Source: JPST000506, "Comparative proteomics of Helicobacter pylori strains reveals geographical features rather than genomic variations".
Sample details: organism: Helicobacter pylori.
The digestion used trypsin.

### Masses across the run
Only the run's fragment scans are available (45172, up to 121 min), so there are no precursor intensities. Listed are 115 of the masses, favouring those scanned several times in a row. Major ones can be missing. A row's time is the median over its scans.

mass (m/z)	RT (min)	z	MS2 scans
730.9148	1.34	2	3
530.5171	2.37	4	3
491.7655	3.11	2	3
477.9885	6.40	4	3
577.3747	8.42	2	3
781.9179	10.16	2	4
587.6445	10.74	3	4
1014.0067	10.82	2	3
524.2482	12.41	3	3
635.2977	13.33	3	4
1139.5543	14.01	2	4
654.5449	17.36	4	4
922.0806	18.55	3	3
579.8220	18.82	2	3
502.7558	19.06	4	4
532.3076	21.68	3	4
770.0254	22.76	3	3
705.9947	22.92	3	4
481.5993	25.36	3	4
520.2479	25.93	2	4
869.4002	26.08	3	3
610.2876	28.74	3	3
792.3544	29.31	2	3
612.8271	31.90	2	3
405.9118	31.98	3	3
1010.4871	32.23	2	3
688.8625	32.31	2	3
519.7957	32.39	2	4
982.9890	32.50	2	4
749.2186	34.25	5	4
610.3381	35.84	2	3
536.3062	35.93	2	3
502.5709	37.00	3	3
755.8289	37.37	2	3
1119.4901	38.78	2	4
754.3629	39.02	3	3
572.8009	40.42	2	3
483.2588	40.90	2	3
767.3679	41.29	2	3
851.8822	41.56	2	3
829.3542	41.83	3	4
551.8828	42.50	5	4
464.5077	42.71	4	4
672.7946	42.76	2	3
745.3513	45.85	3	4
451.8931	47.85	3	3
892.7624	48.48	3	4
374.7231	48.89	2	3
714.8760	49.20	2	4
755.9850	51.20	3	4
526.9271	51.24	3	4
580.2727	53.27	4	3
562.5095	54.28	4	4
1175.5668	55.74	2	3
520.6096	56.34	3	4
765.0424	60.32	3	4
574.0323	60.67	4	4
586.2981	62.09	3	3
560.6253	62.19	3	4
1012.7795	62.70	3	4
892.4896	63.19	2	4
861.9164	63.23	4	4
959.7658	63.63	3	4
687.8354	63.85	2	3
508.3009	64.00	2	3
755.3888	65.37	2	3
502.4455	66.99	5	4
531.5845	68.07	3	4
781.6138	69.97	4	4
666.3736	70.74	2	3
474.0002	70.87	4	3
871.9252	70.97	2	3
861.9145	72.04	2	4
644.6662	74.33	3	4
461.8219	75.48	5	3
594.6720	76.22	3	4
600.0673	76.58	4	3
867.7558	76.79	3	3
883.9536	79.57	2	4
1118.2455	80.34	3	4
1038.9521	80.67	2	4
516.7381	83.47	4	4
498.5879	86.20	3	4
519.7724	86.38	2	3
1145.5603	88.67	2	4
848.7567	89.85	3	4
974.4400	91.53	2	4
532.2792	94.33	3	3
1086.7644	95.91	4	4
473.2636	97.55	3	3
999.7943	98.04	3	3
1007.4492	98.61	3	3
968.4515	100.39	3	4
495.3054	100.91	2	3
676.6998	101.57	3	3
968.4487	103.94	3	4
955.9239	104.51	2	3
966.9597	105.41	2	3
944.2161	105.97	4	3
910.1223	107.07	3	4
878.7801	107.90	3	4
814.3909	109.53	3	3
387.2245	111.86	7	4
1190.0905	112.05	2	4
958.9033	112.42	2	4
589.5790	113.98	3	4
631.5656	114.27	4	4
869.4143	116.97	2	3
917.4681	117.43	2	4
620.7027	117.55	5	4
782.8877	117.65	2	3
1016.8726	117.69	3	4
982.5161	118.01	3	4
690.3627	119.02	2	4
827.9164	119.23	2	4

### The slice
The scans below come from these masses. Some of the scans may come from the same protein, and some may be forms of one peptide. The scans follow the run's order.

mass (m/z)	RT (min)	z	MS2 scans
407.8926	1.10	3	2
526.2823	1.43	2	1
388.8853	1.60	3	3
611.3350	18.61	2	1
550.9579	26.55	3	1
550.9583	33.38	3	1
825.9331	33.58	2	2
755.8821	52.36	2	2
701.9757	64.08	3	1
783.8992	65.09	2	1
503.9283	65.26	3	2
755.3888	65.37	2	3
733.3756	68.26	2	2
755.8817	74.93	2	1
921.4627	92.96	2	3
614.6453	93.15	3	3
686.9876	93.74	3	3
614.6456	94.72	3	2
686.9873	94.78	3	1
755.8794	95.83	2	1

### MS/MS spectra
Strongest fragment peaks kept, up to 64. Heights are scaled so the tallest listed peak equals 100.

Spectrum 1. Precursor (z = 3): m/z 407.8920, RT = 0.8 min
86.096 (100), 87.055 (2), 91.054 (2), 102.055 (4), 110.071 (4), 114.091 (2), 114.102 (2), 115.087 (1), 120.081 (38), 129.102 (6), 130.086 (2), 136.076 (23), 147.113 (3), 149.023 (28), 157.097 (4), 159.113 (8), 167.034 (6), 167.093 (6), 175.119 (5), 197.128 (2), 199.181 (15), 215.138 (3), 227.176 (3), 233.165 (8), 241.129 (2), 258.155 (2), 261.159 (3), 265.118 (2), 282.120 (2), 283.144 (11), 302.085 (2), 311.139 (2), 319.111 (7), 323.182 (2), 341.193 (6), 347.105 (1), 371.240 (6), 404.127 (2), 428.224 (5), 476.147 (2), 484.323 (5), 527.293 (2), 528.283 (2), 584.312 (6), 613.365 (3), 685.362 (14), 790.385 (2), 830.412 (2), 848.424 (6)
Likeliest peptide: ILFYTGVSH[+57.0215]K
Match probability: 90%
Assigned peaks:
147.113	y1
341.193	y2
428.224	y3
527.293	y4
584.312	y5
685.362	y6
848.424	y7
227.176	b2
129.102	y1-H2O
130.086	y1-NH3
323.182	y2-H2O
830.412	y7-H2O
199.181	a2
157.097	internal GV
233.165	internal LF-CO
261.159	internal LF
265.118	internal YT
282.120	internal SH[+57.0215]
283.144	internal FY-CO
311.139	internal FY
86.096	imm L/I
110.071	imm H
120.081	imm F
136.076	imm Y

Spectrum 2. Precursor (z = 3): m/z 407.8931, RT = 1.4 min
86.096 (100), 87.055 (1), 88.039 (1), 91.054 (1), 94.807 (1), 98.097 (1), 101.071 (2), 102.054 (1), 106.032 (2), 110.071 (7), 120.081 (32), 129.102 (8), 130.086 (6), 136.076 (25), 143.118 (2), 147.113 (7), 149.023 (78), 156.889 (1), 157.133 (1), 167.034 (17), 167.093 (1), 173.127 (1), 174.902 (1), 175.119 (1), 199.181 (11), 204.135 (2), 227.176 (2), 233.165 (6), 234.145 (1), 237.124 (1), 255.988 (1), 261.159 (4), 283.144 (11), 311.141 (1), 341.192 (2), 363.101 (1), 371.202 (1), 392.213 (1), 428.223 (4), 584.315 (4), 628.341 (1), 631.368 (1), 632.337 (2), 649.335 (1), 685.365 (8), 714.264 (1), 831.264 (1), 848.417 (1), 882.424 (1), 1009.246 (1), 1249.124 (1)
Same precursor as scan 1. Shared peaks include scan 1's b2, y1, y2, y3, y5, y6 and y7.
Likeliest peptide: ILFYTGVSH[+57.0215]K
Match probability: 75%
Other possibilities: none of these (25%)
Assigned peaks:
147.113	y1
341.192	y2
428.223	y3
584.315	y5
685.365	y6
848.417	y7
227.176	b2
129.102	y1-H2O
130.086	y1-NH3
199.181	a2
233.165	internal LF-CO
261.159	internal LF
283.144	internal FY-CO
311.141	internal FY
86.096	imm L/I
110.071	imm H
120.081	imm F
136.076	imm Y

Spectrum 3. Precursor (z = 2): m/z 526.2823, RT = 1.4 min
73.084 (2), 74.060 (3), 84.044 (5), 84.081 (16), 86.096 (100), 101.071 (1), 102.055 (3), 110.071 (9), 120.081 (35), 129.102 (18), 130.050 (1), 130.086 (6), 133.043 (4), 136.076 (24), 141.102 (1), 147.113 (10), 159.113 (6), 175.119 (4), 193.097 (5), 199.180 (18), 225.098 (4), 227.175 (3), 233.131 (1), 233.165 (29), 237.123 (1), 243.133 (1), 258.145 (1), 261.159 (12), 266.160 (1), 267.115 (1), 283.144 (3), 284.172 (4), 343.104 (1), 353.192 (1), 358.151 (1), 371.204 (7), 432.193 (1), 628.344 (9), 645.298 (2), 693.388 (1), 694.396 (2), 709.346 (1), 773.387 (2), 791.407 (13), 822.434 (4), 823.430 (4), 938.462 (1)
Likeliest peptide: LFYTGVSHK
Match probability: 99%
Assigned peaks:
147.113	y1
284.172	y2
371.204	y3
628.344	y6
791.407	y7
261.159	b2
129.102	y1-H2O
130.086	y1-NH3
266.160	y2-H2O
353.192	y3-H2O
773.387	y7-H2O
233.165	a2
225.098	internal SH
258.145	internal TGV
74.060	imm T
84.081	imm K-NH3
86.096	imm L/I
110.071	imm H
120.081	imm F
136.076	imm Y

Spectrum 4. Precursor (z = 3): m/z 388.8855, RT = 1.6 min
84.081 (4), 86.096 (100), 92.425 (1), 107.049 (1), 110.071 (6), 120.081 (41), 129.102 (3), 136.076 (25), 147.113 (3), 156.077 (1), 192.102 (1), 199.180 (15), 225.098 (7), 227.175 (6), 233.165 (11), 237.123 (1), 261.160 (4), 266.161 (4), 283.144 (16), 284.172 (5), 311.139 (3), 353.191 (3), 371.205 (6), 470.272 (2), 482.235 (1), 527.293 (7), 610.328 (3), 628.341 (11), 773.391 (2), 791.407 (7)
Compared with scan 1, this peptide measures about 57.02 Da lighter. Shared peaks include that scan's b2 and y1. Moved by the same mass: that scan's y2 to 284.172, y3 to 371.205, y4 to 470.272, y5 to 527.293, y6 to 628.341.
Likeliest peptide: ILFYTGVSHK
Match probability: 99%
Assigned peaks:
147.113	y1
284.172	y2
371.205	y3
470.272	y4
527.293	y5
628.341	y6
791.407	y7
227.175	b2
129.102	y1-H2O
266.161	y2-H2O
353.191	y3-H2O
610.328	y6-H2O
773.391	y7-H2O
199.180	a2
225.098	internal SH
233.165	internal LF-CO
261.160	internal LF
283.144	internal FY-CO
311.139	internal FY
84.081	imm K-NH3
86.096	imm L/I
110.071	imm H
120.081	imm F
136.076	imm Y

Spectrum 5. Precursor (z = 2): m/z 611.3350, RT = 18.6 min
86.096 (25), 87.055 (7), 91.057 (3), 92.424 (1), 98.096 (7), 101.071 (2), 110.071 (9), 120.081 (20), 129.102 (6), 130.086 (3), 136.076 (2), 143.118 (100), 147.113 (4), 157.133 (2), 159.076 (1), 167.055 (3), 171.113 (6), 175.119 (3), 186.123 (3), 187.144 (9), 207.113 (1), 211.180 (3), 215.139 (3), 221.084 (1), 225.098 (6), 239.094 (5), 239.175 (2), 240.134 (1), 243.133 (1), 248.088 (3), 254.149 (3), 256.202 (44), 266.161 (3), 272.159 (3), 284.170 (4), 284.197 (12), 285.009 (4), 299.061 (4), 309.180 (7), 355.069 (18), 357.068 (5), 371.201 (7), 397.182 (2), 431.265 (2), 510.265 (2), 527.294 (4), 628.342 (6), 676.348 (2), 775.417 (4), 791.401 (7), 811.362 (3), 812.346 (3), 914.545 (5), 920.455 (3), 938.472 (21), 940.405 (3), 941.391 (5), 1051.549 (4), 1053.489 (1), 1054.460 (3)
Compared with scan 4, this peptide measures about 57.02 Da heavier. Shared peaks include scan 4's y1, y2, y3, y5, y6 and y7. Shifted by that mass: that scan's b2 to 284.197.
Likeliest peptide: [+57.0215]-ILFYTGVSHK
Match probability: 90%
Assigned peaks:
147.113	y1
284.170	y2
371.201	y3
527.294	y5
628.342	y6
791.401	y7
938.472	y8
1051.549	y9
171.113	b1
284.197	b2
431.265	b3
129.102	y1-H2O
130.086	y1-NH3
266.161	y2-H2O
510.265	y5-NH3
920.455	y8-H2O
143.118	a1
256.202	a2
159.076	internal TG
225.098	internal SH
86.096	imm L/I
110.071	imm H
120.081	imm F
136.076	imm Y

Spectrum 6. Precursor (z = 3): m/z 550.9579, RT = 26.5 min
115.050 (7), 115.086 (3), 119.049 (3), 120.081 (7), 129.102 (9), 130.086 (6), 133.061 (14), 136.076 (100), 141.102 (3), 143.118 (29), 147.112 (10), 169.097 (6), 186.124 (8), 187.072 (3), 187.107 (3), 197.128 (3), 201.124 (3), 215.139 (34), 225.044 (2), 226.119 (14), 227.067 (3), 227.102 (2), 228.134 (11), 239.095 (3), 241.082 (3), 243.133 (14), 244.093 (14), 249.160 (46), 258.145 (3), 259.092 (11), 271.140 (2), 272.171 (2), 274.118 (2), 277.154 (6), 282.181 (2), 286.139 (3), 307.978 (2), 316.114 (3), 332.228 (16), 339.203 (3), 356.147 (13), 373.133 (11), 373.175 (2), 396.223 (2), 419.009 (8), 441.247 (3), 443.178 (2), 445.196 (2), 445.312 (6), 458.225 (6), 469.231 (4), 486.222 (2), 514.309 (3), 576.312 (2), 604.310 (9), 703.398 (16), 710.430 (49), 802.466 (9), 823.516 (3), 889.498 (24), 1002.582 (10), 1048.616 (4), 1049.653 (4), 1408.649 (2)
Likeliest peptide: YLGGEELSVEEIK[+57.0215]K
Match probability: 90%
Assigned peaks:
147.112	y1
332.228	y2
445.312	y3
703.398	y5
802.466	y6
889.498	y7
1002.582	y8
277.154	b2
129.102	y1-H2O
130.086	y1-NH3
249.160	a2
115.050	internal GG
169.097	internal SV-H2O
187.072	internal GE
187.107	internal SV
201.124	internal LS
215.139	internal EL-CO
228.134	internal LGG
241.082	internal EE-H2O
243.133	internal EL
244.093	internal GGE
259.092	internal EE
316.114	internal GEE
373.133	internal GGEE
136.076	imm Y

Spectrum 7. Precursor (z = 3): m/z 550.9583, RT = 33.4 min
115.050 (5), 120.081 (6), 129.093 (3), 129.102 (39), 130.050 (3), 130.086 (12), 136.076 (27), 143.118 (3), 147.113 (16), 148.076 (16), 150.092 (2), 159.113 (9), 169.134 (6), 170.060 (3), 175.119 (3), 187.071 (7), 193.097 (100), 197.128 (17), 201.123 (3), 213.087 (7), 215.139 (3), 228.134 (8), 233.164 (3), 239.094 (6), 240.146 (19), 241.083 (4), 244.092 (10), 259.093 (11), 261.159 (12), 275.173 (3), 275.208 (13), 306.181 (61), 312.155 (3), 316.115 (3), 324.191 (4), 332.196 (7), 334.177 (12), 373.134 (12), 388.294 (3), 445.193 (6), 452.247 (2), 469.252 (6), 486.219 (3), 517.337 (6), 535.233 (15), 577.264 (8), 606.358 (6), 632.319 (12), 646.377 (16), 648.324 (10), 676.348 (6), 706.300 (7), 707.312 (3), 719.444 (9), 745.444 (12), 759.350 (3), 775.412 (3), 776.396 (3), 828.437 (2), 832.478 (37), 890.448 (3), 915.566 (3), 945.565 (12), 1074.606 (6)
Likeliest peptide: [+57.0215]-YLGGEELSVEEIKK
Match probability: 70%
Other possibilities: none of these (30%)
Assigned peaks:
147.113	y1
275.208	y2
388.294	y3
517.337	y4
646.377	y5
745.444	y6
832.478	y7
945.565	y8
1074.606	y9
334.177	b2
577.264	b5
706.300	b6
129.102	y1-H2O
130.086	y1-NH3
193.097	a1
306.181	a2
115.050	internal GG
187.071	internal GE
201.123	internal LS
228.134	internal LGG
241.083	internal EE-H2O
244.092	internal GGE
259.093	internal EE
316.115	internal GEE
373.134	internal GGEE
445.193	internal SVEE
136.076	imm Y

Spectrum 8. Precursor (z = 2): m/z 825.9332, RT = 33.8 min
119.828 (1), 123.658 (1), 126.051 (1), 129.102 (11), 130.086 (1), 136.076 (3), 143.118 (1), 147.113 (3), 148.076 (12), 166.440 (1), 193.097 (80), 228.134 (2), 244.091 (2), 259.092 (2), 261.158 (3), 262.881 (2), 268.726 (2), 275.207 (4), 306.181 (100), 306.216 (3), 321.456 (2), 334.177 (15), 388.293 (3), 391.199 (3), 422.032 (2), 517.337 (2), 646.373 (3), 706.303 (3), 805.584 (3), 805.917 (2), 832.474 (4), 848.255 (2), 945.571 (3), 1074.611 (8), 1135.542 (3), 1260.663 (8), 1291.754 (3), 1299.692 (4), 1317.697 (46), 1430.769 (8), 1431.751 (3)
Likeliest peptide: [+57.0215]-YLGGEELSVEEIKK
Match probability: 80%
Other possibilities: none of these (20%)
Assigned peaks:
147.113	y1
275.207	y2
388.293	y3
517.337	y4
646.373	y5
832.474	y7
945.571	y8
1074.611	y9
1260.663	y11
1317.697	y12
1430.769	y13
334.177	b2
391.199	b3
706.303	b6
129.102	y1-H2O
130.086	y1-NH3
1299.692	y12-H2O
193.097	a1
306.181	a2
228.134	internal LGG
244.091	internal GGE
259.092	internal EE
136.076	imm Y

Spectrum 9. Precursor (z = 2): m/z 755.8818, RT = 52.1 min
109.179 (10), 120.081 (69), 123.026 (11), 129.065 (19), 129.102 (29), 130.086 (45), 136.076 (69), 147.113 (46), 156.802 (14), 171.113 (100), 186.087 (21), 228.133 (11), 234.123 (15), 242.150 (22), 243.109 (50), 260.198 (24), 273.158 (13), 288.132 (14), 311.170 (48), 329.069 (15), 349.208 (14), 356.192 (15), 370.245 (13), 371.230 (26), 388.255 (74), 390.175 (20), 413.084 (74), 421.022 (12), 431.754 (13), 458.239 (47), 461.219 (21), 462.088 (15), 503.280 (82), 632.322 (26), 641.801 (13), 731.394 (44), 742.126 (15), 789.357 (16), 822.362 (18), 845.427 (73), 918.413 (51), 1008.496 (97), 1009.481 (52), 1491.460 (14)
Likeliest peptide: IGANFYNVEN[+0.9840]QIK
Match probability: 99%
Assigned peaks:
147.113	y1
260.198	y2
388.255	y3
503.280	y4
632.322	y5
731.394	y6
845.427	y7
171.113	b2
242.150	b3
356.192	b4
129.102	y1-H2O
130.086	y1-NH3
370.245	y3-H2O
371.230	y3-NH3
129.065	internal GA
186.087	internal AN
243.109	internal GAN
390.175	internal GANF
120.081	imm F
136.076	imm Y

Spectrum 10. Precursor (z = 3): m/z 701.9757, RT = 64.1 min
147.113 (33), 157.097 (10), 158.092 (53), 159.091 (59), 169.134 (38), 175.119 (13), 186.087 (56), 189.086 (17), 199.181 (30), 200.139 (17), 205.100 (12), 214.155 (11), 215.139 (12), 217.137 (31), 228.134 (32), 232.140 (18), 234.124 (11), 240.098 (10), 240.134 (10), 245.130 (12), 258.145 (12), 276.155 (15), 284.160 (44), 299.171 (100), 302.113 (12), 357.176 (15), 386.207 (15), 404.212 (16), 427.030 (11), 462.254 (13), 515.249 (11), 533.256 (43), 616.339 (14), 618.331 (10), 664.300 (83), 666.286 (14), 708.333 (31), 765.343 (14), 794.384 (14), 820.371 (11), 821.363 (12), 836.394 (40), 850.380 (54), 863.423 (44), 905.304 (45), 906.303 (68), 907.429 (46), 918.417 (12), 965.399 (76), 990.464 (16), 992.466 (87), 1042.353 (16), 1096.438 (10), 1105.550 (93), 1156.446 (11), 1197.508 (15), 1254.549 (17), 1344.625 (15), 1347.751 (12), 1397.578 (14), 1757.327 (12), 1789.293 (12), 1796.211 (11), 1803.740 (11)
Likeliest peptide: [+57.0215]-IGEVHDGAATMDWMEQEK
Match probability: 65%
Other possibilities: none of these (35%)
Assigned peaks:
147.113	y1
276.155	y2
404.212	y3
533.256	y4
664.300	y5
850.380	y6
965.399	y7
1096.438	y8
1197.508	y9
228.134	b2
357.176	b3
708.333	b6
765.343	b7
836.394	b8
907.429	b9
1254.549	b12
258.145	y2-H2O
386.207	y3-H2O
515.249	y4-H2O
990.464	b10-H2O
200.139	a2
159.091	imm W

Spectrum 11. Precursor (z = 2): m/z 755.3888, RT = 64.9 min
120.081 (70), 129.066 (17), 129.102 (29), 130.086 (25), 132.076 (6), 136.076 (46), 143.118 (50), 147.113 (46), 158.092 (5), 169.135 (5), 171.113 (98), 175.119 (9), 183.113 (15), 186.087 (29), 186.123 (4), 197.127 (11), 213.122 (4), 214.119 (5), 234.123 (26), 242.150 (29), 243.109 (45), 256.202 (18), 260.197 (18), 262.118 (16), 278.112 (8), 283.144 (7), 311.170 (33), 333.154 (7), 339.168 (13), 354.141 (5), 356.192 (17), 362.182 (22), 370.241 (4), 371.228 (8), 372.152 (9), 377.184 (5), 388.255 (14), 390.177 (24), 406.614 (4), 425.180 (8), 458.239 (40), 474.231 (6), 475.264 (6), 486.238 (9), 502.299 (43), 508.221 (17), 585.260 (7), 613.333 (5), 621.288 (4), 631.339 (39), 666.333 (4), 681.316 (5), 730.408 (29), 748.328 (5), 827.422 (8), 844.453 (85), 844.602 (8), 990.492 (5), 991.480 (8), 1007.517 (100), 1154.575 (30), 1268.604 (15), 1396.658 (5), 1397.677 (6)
Against scan 9, this peptide measures about 0.99 Da lighter. Shared peaks include scan 9's b2, b3, b4, y1, y2 and y3. Moved by the same mass: that scan's y4 to 502.299, y5 to 631.339, y6 to 730.408, y7 to 844.453.
Likeliest peptide: IGANFYNVENQIK
Match probability: 99%
Assigned peaks:
147.113	y1
260.197	y2
388.255	y3
502.299	y4
631.339	y5
730.408	y6
844.453	y7
1007.517	y8
1154.575	y9
171.113	b2
242.150	b3
356.192	b4
666.333	b6
129.102	y1-H2O
130.086	y1-NH3
370.241	y3-H2O
371.228	y3-NH3
613.333	y5-H2O
827.422	y7-NH3
990.492	y8-NH3
339.168	b4-NH3
486.238	b5-NH3
143.118	a2
129.066	internal GA
158.092	internal AN-CO
186.087	internal AN
186.123	internal NV-CO
214.119	internal NV
234.123	internal NF-CO
243.109	internal NQ
262.118	internal NF
278.112	internal YN
333.154	internal ANF
354.141	internal ENQ-H2O
372.152	internal ENQ
377.184	internal YNV
390.177	internal GANF
425.180	internal NFY
120.081	imm F
136.076	imm Y

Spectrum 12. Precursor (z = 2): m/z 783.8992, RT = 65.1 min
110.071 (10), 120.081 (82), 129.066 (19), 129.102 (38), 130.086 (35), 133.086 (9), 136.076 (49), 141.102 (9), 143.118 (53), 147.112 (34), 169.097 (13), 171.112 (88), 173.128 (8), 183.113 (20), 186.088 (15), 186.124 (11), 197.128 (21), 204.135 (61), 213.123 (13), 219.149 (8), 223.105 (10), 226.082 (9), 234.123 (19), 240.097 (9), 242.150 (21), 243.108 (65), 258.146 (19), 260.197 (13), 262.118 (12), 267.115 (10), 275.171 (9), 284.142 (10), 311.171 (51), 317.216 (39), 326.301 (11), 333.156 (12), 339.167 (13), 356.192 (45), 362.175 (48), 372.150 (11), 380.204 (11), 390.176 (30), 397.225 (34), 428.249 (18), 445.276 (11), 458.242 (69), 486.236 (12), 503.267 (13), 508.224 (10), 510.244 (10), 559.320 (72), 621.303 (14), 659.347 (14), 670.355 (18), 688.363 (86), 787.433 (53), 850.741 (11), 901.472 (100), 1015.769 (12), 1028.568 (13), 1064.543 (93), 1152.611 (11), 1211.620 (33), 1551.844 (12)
Likeliest peptide: unidentified

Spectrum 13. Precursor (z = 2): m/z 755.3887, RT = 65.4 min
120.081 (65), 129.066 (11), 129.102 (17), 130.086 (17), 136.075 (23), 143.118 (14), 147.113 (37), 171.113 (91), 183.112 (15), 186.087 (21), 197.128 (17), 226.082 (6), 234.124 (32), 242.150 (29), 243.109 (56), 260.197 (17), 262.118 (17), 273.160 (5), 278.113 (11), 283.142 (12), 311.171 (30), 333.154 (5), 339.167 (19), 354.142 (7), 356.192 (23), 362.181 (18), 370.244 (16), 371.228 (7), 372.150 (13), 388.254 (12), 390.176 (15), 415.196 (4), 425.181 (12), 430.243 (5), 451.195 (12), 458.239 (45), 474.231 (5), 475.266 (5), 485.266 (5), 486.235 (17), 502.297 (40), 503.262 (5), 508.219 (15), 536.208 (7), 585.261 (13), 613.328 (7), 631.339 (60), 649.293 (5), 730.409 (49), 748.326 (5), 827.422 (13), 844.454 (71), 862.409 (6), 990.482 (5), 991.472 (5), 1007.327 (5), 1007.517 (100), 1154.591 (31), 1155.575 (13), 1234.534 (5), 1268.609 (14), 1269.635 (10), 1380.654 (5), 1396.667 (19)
The same precursor as scan 11. Recurring here: scan 11's y2, y3, y4, y5, y6, y7, y8 and y9.
Likeliest peptide: IGANFYNVENQIK
Match probability: 99%
Assigned peaks:
147.113	y1
260.197	y2
388.254	y3
502.297	y4
631.339	y5
730.409	y6
844.454	y7
1007.517	y8
1154.591	y9
171.113	b2
242.150	b3
356.192	b4
503.262	b5
129.102	y1-H2O
130.086	y1-NH3
370.244	y3-H2O
371.228	y3-NH3
485.266	y4-NH3
613.328	y5-H2O
827.422	y7-NH3
339.167	b4-NH3
486.235	b5-NH3
649.293	b6-NH3
862.409	b8-NH3
143.118	a2
475.266	a5
129.066	internal GA
186.087	internal AN
234.124	internal NF-CO
243.109	internal NQ
262.118	internal NF
278.113	internal YN
333.154	internal ANF
354.142	internal ENQ-H2O
372.150	internal ENQ
390.176	internal GANF
425.181	internal NFY
120.081	imm F
136.075	imm Y

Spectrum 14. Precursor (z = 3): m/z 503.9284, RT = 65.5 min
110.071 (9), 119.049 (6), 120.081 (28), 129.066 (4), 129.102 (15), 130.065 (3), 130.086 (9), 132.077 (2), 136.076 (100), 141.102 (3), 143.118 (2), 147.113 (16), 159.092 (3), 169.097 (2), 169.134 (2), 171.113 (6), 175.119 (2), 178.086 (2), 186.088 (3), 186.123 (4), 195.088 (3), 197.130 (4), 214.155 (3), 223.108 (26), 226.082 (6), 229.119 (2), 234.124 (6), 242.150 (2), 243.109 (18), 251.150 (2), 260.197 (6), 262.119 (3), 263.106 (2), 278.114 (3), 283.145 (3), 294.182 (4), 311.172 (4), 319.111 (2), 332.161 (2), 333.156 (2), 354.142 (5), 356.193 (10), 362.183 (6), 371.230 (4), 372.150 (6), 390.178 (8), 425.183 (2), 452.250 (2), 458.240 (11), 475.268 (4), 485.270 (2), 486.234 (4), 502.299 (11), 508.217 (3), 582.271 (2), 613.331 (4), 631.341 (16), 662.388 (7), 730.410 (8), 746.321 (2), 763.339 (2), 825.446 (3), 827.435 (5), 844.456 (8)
The same neutral mass as scan 11, at another charge. Shared peaks include scan 11's b3, b4, y1, y2, y4, y5, y6 and y7.
Likeliest peptide: IGANFYNVENQIK
Match probability: 99%
Assigned peaks:
147.113	y1
260.197	y2
502.299	y4
631.341	y5
730.410	y6
844.456	y7
171.113	b2
242.150	b3
356.193	b4
129.102	y1-H2O
130.086	y1-NH3
371.230	y3-NH3
485.270	y4-NH3
613.331	y5-H2O
486.234	b5-NH3
763.339	b7-NH3
143.118	a2
214.155	a3
129.066	internal GA
186.088	internal AN
229.119	internal VE
234.124	internal NF-CO
243.109	internal NQ
262.119	internal NF
278.114	internal YN
333.156	internal ANF
354.142	internal ENQ-H2O
372.150	internal ENQ
390.178	internal GANF
425.183	internal NFY
120.081	imm F
136.076	imm Y

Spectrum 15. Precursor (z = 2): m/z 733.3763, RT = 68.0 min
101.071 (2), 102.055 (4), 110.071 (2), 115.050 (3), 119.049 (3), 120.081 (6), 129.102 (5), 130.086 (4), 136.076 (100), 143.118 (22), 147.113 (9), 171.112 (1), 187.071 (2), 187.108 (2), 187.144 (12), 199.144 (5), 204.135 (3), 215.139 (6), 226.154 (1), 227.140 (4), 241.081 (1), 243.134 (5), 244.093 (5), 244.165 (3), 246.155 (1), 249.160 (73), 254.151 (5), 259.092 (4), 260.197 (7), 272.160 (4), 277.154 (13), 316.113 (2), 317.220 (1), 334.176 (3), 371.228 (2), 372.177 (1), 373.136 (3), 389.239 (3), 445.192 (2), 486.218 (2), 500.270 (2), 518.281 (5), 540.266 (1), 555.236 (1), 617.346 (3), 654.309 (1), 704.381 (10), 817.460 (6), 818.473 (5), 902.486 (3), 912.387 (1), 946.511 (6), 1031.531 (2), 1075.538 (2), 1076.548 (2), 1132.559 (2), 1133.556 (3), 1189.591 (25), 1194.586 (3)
Against scan 6, the neutral mass is about 185.11 Da lighter. The peaks in common include that scan's b2 and y1. Shifted by that mass: scan 6's y3 to 260.197 (y2 here), y5 to 518.281 (y4 here), y6 to 617.346 (y5 here), y7 to 704.381 (y6 here), y8 to 817.460 (y7 here).
Likeliest peptide: YLGGEELSVEEIK
Match probability: 99%
Assigned peaks:
147.113	y1
260.197	y2
389.239	y3
518.281	y4
617.346	y5
704.381	y6
817.460	y7
946.511	y8
1075.538	y9
1132.559	y10
1189.591	y11
277.154	b2
334.176	b3
129.102	y1-H2O
130.086	y1-NH3
371.228	y3-H2O
500.270	y4-H2O
249.160	a2
115.050	internal GG
143.118	internal LG-CO
171.112	internal LG
187.071	internal GE
187.108	internal SV
215.139	internal EL-CO
241.081	internal EE-H2O
243.134	internal EL
244.093	internal GGE
259.092	internal EE
316.113	internal GEE
372.177	internal EEL
373.136	internal GGEE
445.192	internal SVEE
102.055	imm E
136.076	imm Y
1076.548	y9 iso1
1133.556	y10 iso1

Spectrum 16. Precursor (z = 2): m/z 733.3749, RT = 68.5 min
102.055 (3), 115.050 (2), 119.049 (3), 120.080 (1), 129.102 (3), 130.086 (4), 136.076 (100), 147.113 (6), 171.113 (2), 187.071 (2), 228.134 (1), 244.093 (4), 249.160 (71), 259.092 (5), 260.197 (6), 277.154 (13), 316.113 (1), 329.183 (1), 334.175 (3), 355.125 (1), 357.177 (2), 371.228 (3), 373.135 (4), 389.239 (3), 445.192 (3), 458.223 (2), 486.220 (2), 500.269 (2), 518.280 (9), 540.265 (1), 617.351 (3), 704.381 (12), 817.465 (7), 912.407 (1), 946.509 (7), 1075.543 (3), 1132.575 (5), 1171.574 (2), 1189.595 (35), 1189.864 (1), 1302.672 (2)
The same precursor as scan 15. The peaks in common include scan 15's y4, y5, y6, y7, y8, y9, y10 and y11.
Likeliest peptide: YLGGEELSVEEIK
Match probability: 99%
Assigned peaks:
147.113	y1
260.197	y2
389.239	y3
518.280	y4
617.351	y5
704.381	y6
817.465	y7
946.509	y8
1075.543	y9
1132.575	y10
1189.595	y11
1302.672	y12
277.154	b2
334.175	b3
129.102	y1-H2O
130.086	y1-NH3
371.228	y3-H2O
500.269	y4-H2O
1171.574	y11-H2O
249.160	a2
115.050	internal GG
171.113	internal LG
187.071	internal GE
228.134	internal LGG
244.093	internal GGE
259.092	internal EE
316.113	internal GEE
357.177	internal LGGE
373.135	internal GGEE
445.192	internal SVEE
102.055	imm E
136.076	imm Y

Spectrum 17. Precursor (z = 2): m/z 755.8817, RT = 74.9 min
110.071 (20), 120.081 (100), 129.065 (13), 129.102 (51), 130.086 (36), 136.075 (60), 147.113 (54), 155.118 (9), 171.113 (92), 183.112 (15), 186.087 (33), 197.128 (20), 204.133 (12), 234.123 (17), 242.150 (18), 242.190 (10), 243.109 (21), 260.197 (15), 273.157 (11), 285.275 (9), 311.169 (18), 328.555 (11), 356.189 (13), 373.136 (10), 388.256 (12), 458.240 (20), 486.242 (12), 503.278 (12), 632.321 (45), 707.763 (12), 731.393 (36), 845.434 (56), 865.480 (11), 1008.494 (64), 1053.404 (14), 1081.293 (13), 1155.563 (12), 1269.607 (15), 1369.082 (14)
The same precursor as scan 9, but 23 min later. Shared peaks include that scan's b4, y1, y2, y3, y4, y5, y6 and y7.
Likeliest peptide: IGANFYNVEN[+0.9840]QIK
Match probability: 95%
Assigned peaks:
147.113	y1
260.197	y2
388.256	y3
503.278	y4
632.321	y5
731.393	y6
845.434	y7
1155.563	y9
1269.607	y10
171.113	b2
242.150	b3
356.189	b4
129.102	y1-H2O
130.086	y1-NH3
486.242	b5-NH3
129.065	internal GA
186.087	internal AN
243.109	internal GAN
373.136	internal EN[+0.9840]Q
120.081	imm F
136.075	imm Y

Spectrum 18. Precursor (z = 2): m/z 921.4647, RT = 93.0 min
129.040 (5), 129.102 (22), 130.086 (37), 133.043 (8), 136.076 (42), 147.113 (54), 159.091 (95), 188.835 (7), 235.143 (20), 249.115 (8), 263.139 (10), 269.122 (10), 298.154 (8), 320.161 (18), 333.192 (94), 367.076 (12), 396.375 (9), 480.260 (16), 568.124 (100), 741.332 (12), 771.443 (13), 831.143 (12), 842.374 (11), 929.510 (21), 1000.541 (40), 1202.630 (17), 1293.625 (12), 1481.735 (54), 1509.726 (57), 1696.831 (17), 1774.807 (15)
Likeliest peptide: ERGITITSAATTC[+57.0215]FWK
Match probability: 99%
Assigned peaks:
147.113	y1
333.192	y2
480.260	y3
741.332	y5
842.374	y6
771.443	b7
929.510	b9
1000.541	b10
1202.630	b12
1509.726	b14
129.102	y1-H2O
130.086	y1-NH3
1481.735	y13-H2O
269.122	b2-NH3
133.043	imm C(cam)
159.091	imm W

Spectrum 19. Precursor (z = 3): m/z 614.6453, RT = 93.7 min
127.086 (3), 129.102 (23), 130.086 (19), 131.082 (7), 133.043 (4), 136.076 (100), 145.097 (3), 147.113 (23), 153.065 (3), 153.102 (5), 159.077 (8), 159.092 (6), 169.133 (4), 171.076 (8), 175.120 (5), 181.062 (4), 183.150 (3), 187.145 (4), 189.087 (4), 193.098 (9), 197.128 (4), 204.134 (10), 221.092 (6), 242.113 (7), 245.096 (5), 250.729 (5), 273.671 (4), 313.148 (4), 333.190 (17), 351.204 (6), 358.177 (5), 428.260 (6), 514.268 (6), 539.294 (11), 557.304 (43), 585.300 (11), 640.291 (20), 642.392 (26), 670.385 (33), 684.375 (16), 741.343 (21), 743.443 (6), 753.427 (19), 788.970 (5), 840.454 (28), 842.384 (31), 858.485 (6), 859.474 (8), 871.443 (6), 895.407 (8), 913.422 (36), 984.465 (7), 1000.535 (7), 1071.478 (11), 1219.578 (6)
Same neutral mass as scan 18, at another charge. Recurring here: that scan's b10, y1, y2, y5 and y6.
Likeliest peptide: ERGITITSAATTC[+57.0215]FWK
Match probability: 99%
Assigned peaks:
147.113	y1
333.190	y2
640.291	y4
741.343	y5
842.384	y6
913.422	y7
984.465	y8
1071.478	y9
557.304	b5
670.385	b6
858.485	b8
1000.535	b10
129.102	y1-H2O
130.086	y1-NH3
895.407	y7-H2O
539.294	b5-H2O
753.427	b7-H2O
840.454	b8-H2O
642.392	a6
131.082	internal SA-CO
159.077	internal SA
171.076	internal TS-H2O
189.087	internal TS
428.260	internal RGIT
133.043	imm C(cam)
159.092	imm W

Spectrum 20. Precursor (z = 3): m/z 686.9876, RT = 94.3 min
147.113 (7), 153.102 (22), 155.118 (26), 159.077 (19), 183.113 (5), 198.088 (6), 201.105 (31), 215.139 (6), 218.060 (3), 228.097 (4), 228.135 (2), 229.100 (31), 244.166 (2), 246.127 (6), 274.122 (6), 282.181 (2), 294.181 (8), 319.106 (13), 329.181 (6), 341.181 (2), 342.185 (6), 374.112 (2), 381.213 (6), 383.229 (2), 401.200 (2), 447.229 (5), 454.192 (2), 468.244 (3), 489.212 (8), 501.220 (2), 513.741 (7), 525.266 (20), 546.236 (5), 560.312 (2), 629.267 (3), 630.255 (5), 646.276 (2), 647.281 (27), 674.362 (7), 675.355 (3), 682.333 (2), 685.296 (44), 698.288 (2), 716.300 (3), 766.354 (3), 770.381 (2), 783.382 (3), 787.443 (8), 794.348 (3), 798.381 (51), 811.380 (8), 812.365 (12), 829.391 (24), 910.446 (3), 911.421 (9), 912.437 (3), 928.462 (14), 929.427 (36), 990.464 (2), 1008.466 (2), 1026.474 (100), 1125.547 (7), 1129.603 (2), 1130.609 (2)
Likeliest peptide: TGC[+57.0215]LNM[+57.0215]SLVPMLC[+57.0215]GSSFK
Match probability: 35%
Other possibilities: [+57.0215]-TGC[+57.0215]LNMSLVPMLC[+57.0215]GSSFK (25%); none of these (40%)
Assigned peaks for the first candidate:
147.113	y1
294.181	y2
381.213	y3
468.244	y4
525.266	y5
685.296	y6
798.381	y7
929.427	y8
1026.474	y9
513.741	y9(2+)
1125.547	y10
159.077	b2
319.106	b3
546.236	b5
1008.466	y9-H2O
201.105	internal PM-CO
218.060	internal GC[+57.0215]
228.135	internal LN
229.100	internal PM
246.127	internal C[+57.0215]L-CO
274.122	internal C[+57.0215]L
342.185	internal PML

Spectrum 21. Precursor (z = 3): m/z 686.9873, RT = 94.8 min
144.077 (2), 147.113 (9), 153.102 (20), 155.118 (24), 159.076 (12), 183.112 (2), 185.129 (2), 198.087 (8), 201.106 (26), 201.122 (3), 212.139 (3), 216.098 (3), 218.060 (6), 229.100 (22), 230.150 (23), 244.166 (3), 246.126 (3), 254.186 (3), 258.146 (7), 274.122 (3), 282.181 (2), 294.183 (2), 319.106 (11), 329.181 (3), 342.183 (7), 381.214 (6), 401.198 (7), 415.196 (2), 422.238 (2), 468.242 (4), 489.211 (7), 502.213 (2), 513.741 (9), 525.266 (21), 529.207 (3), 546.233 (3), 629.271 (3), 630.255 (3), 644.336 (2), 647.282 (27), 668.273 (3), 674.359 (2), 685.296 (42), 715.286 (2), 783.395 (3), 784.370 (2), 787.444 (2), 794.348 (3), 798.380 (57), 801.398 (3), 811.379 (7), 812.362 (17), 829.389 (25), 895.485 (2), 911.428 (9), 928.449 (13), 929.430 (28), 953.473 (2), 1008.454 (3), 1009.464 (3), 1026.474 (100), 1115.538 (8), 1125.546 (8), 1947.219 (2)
Likeliest peptide: [+57.0215]-TGC[+57.0215]LNMSLVPMLC[+57.0215]GSSFK
Match probability: 45%
Other possibilities: TGC[+57.0215]LNM[+57.0215]SLVPMLC[+57.0215]GSSFK (20%); none of these (35%)
Assigned peaks for the first candidate:
147.113	y1
294.183	y2
381.214	y3
468.242	y4
525.266	y5
685.296	y6
798.380	y7
929.430	y8
1026.474	y9
513.741	y9(2+)
1125.546	y10
159.076	b1
216.098	b2
489.211	b4
668.273	y6-NH3
1008.454	y9-H2O
198.087	b2-H2O
183.112	internal SL-H2O
201.106	internal PM-CO
201.122	internal SL
218.060	internal GC[+57.0215]
229.100	internal PM
246.126	internal C[+57.0215]L-CO
274.122	internal C[+57.0215]L
342.183	internal PML
502.213	internal PMLC[+57.0215]
1009.464	y9-H2O iso1

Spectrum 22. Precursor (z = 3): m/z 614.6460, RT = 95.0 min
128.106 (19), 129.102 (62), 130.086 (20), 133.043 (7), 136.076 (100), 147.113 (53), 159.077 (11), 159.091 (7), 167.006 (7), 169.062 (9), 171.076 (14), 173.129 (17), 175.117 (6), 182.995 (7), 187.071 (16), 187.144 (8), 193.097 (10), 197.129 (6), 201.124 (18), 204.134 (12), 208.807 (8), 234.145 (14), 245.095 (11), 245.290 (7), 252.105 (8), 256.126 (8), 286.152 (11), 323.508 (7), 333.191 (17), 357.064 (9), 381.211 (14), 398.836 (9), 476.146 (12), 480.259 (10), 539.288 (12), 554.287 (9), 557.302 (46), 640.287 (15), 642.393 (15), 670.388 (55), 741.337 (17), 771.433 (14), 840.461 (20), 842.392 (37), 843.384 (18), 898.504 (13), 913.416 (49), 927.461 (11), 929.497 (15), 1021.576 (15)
Same neutral mass as scan 18, at another charge, but 2 min later. Shared peaks include that scan's b7, b9, y1, y2, y3, y5 and y6.
Likeliest peptide: ERGITITSAATTC[+57.0215]FWK
Match probability: 99%
Assigned peaks:
147.113	y1
333.191	y2
480.259	y3
640.287	y4
741.337	y5
842.392	y6
913.416	y7
286.152	b2
557.302	b5
670.388	b6
771.433	b7
929.497	b9
129.102	y1-H2O
130.086	y1-NH3
539.288	b5-H2O
840.461	b8-H2O
642.393	a6
159.077	internal SA
133.043	imm C(cam)
159.091	imm W

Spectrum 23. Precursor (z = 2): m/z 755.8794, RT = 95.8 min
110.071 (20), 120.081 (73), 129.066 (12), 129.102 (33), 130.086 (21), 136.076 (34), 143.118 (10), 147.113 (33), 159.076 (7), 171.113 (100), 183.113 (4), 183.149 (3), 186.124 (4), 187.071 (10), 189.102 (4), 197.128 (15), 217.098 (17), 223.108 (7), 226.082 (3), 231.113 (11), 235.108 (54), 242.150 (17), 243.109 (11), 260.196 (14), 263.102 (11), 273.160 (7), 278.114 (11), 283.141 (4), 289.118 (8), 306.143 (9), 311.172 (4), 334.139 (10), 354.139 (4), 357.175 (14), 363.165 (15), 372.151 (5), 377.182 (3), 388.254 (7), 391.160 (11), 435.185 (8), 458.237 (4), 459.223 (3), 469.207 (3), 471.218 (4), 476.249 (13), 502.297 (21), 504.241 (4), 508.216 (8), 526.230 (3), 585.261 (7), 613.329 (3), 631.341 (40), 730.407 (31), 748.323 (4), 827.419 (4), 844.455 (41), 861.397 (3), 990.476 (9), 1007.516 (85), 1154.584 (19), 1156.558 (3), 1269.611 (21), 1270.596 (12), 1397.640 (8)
Same precursor as scan 17, but 21 min later. A modification may sit on another residue here, which would move the fragments between the two sites. Shared peaks include scan 17's b2, b3, y1, y2, y3 and y10.
Likeliest peptide: IGAN[+0.9840]FYNVENQIK
Match probability: 99%
Assigned peaks:
147.113	y1
260.196	y2
388.254	y3
502.297	y4
631.341	y5
730.407	y6
844.455	y7
1007.516	y8
1154.584	y9
1269.611	y10
171.113	b2
242.150	b3
357.175	b4
504.241	b5
129.102	y1-H2O
130.086	y1-NH3
613.329	y5-H2O
827.419	y7-NH3
143.118	a2
476.249	a5
129.066	internal GA
159.076	internal AN[+0.9840]-CO
187.071	internal AN[+0.9840]
235.108	internal N[+0.9840]F-CO
243.109	internal NQ
263.102	internal N[+0.9840]F
278.114	internal YN
334.139	internal AN[+0.9840]F
354.139	internal ENQ-H2O
372.151	internal ENQ
377.182	internal YNV
391.160	internal GAN[+0.9840]F
471.218	internal VENQ
120.081	imm F
136.076	imm Y

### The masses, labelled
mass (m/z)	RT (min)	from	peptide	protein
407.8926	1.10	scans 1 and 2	ILFYTGVSH[+57.0215]K	fusA
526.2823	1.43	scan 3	LFYTGVSHK	fusA
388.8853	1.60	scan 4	ILFYTGVSHK	fusA
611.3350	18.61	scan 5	[+57.0215]-ILFYTGVSHK	fusA
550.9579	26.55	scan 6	YLGGEELSVEEIK[+57.0215]K	a variant or close relative of fusA
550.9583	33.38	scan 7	[+57.0215]-YLGGEELSVEEIKK (uncertain)	a variant or close relative of fusA, if the peptide is right
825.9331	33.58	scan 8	[+57.0215]-YLGGEELSVEEIKK (uncertain)	a variant or close relative of fusA, if the peptide is right
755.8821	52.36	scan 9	IGANFYNVEN[+0.9840]QIK	fusA
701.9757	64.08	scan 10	[+57.0215]-IGEVHDGAATMDWMEQEK (uncertain)	fusA, if the peptide is right
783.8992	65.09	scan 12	not assigned	-
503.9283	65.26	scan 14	IGANFYNVENQIK	fusA
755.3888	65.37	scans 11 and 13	IGANFYNVENQIK	fusA
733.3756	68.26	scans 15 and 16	YLGGEELSVEEIK	a variant or close relative of fusA
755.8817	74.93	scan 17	IGANFYNVEN[+0.9840]QIK	fusA
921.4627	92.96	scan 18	ERGITITSAATTC[+57.0215]FWK	fusA
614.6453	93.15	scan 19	ERGITITSAATTC[+57.0215]FWK	fusA
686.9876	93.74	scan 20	TGC[+57.0215]LNM[+57.0215]SLVPMLC[+57.0215]GSSFK (only a guess)	a variant or close relative of fusA, if the peptide is right
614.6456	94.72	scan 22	ERGITITSAATTC[+57.0215]FWK	fusA
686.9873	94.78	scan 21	[+57.0215]-TGC[+57.0215]LNMSLVPMLC[+57.0215]GSSFK (only a guess)	a variant or close relative of fusA, if the peptide is right
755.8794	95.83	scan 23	IGAN[+0.9840]FYNVENQIK	fusA

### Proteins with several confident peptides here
- Scans 1, 3, 4, 5, 6, 9, 11, 13, 14, 15, 16, 17, 18, 19, 22 and 23: 6 peptides of Elongation factor G (fusA, P56002) or of its close relatives. Scans 2, 7, 8, 10, 20 and 21 may belong here too.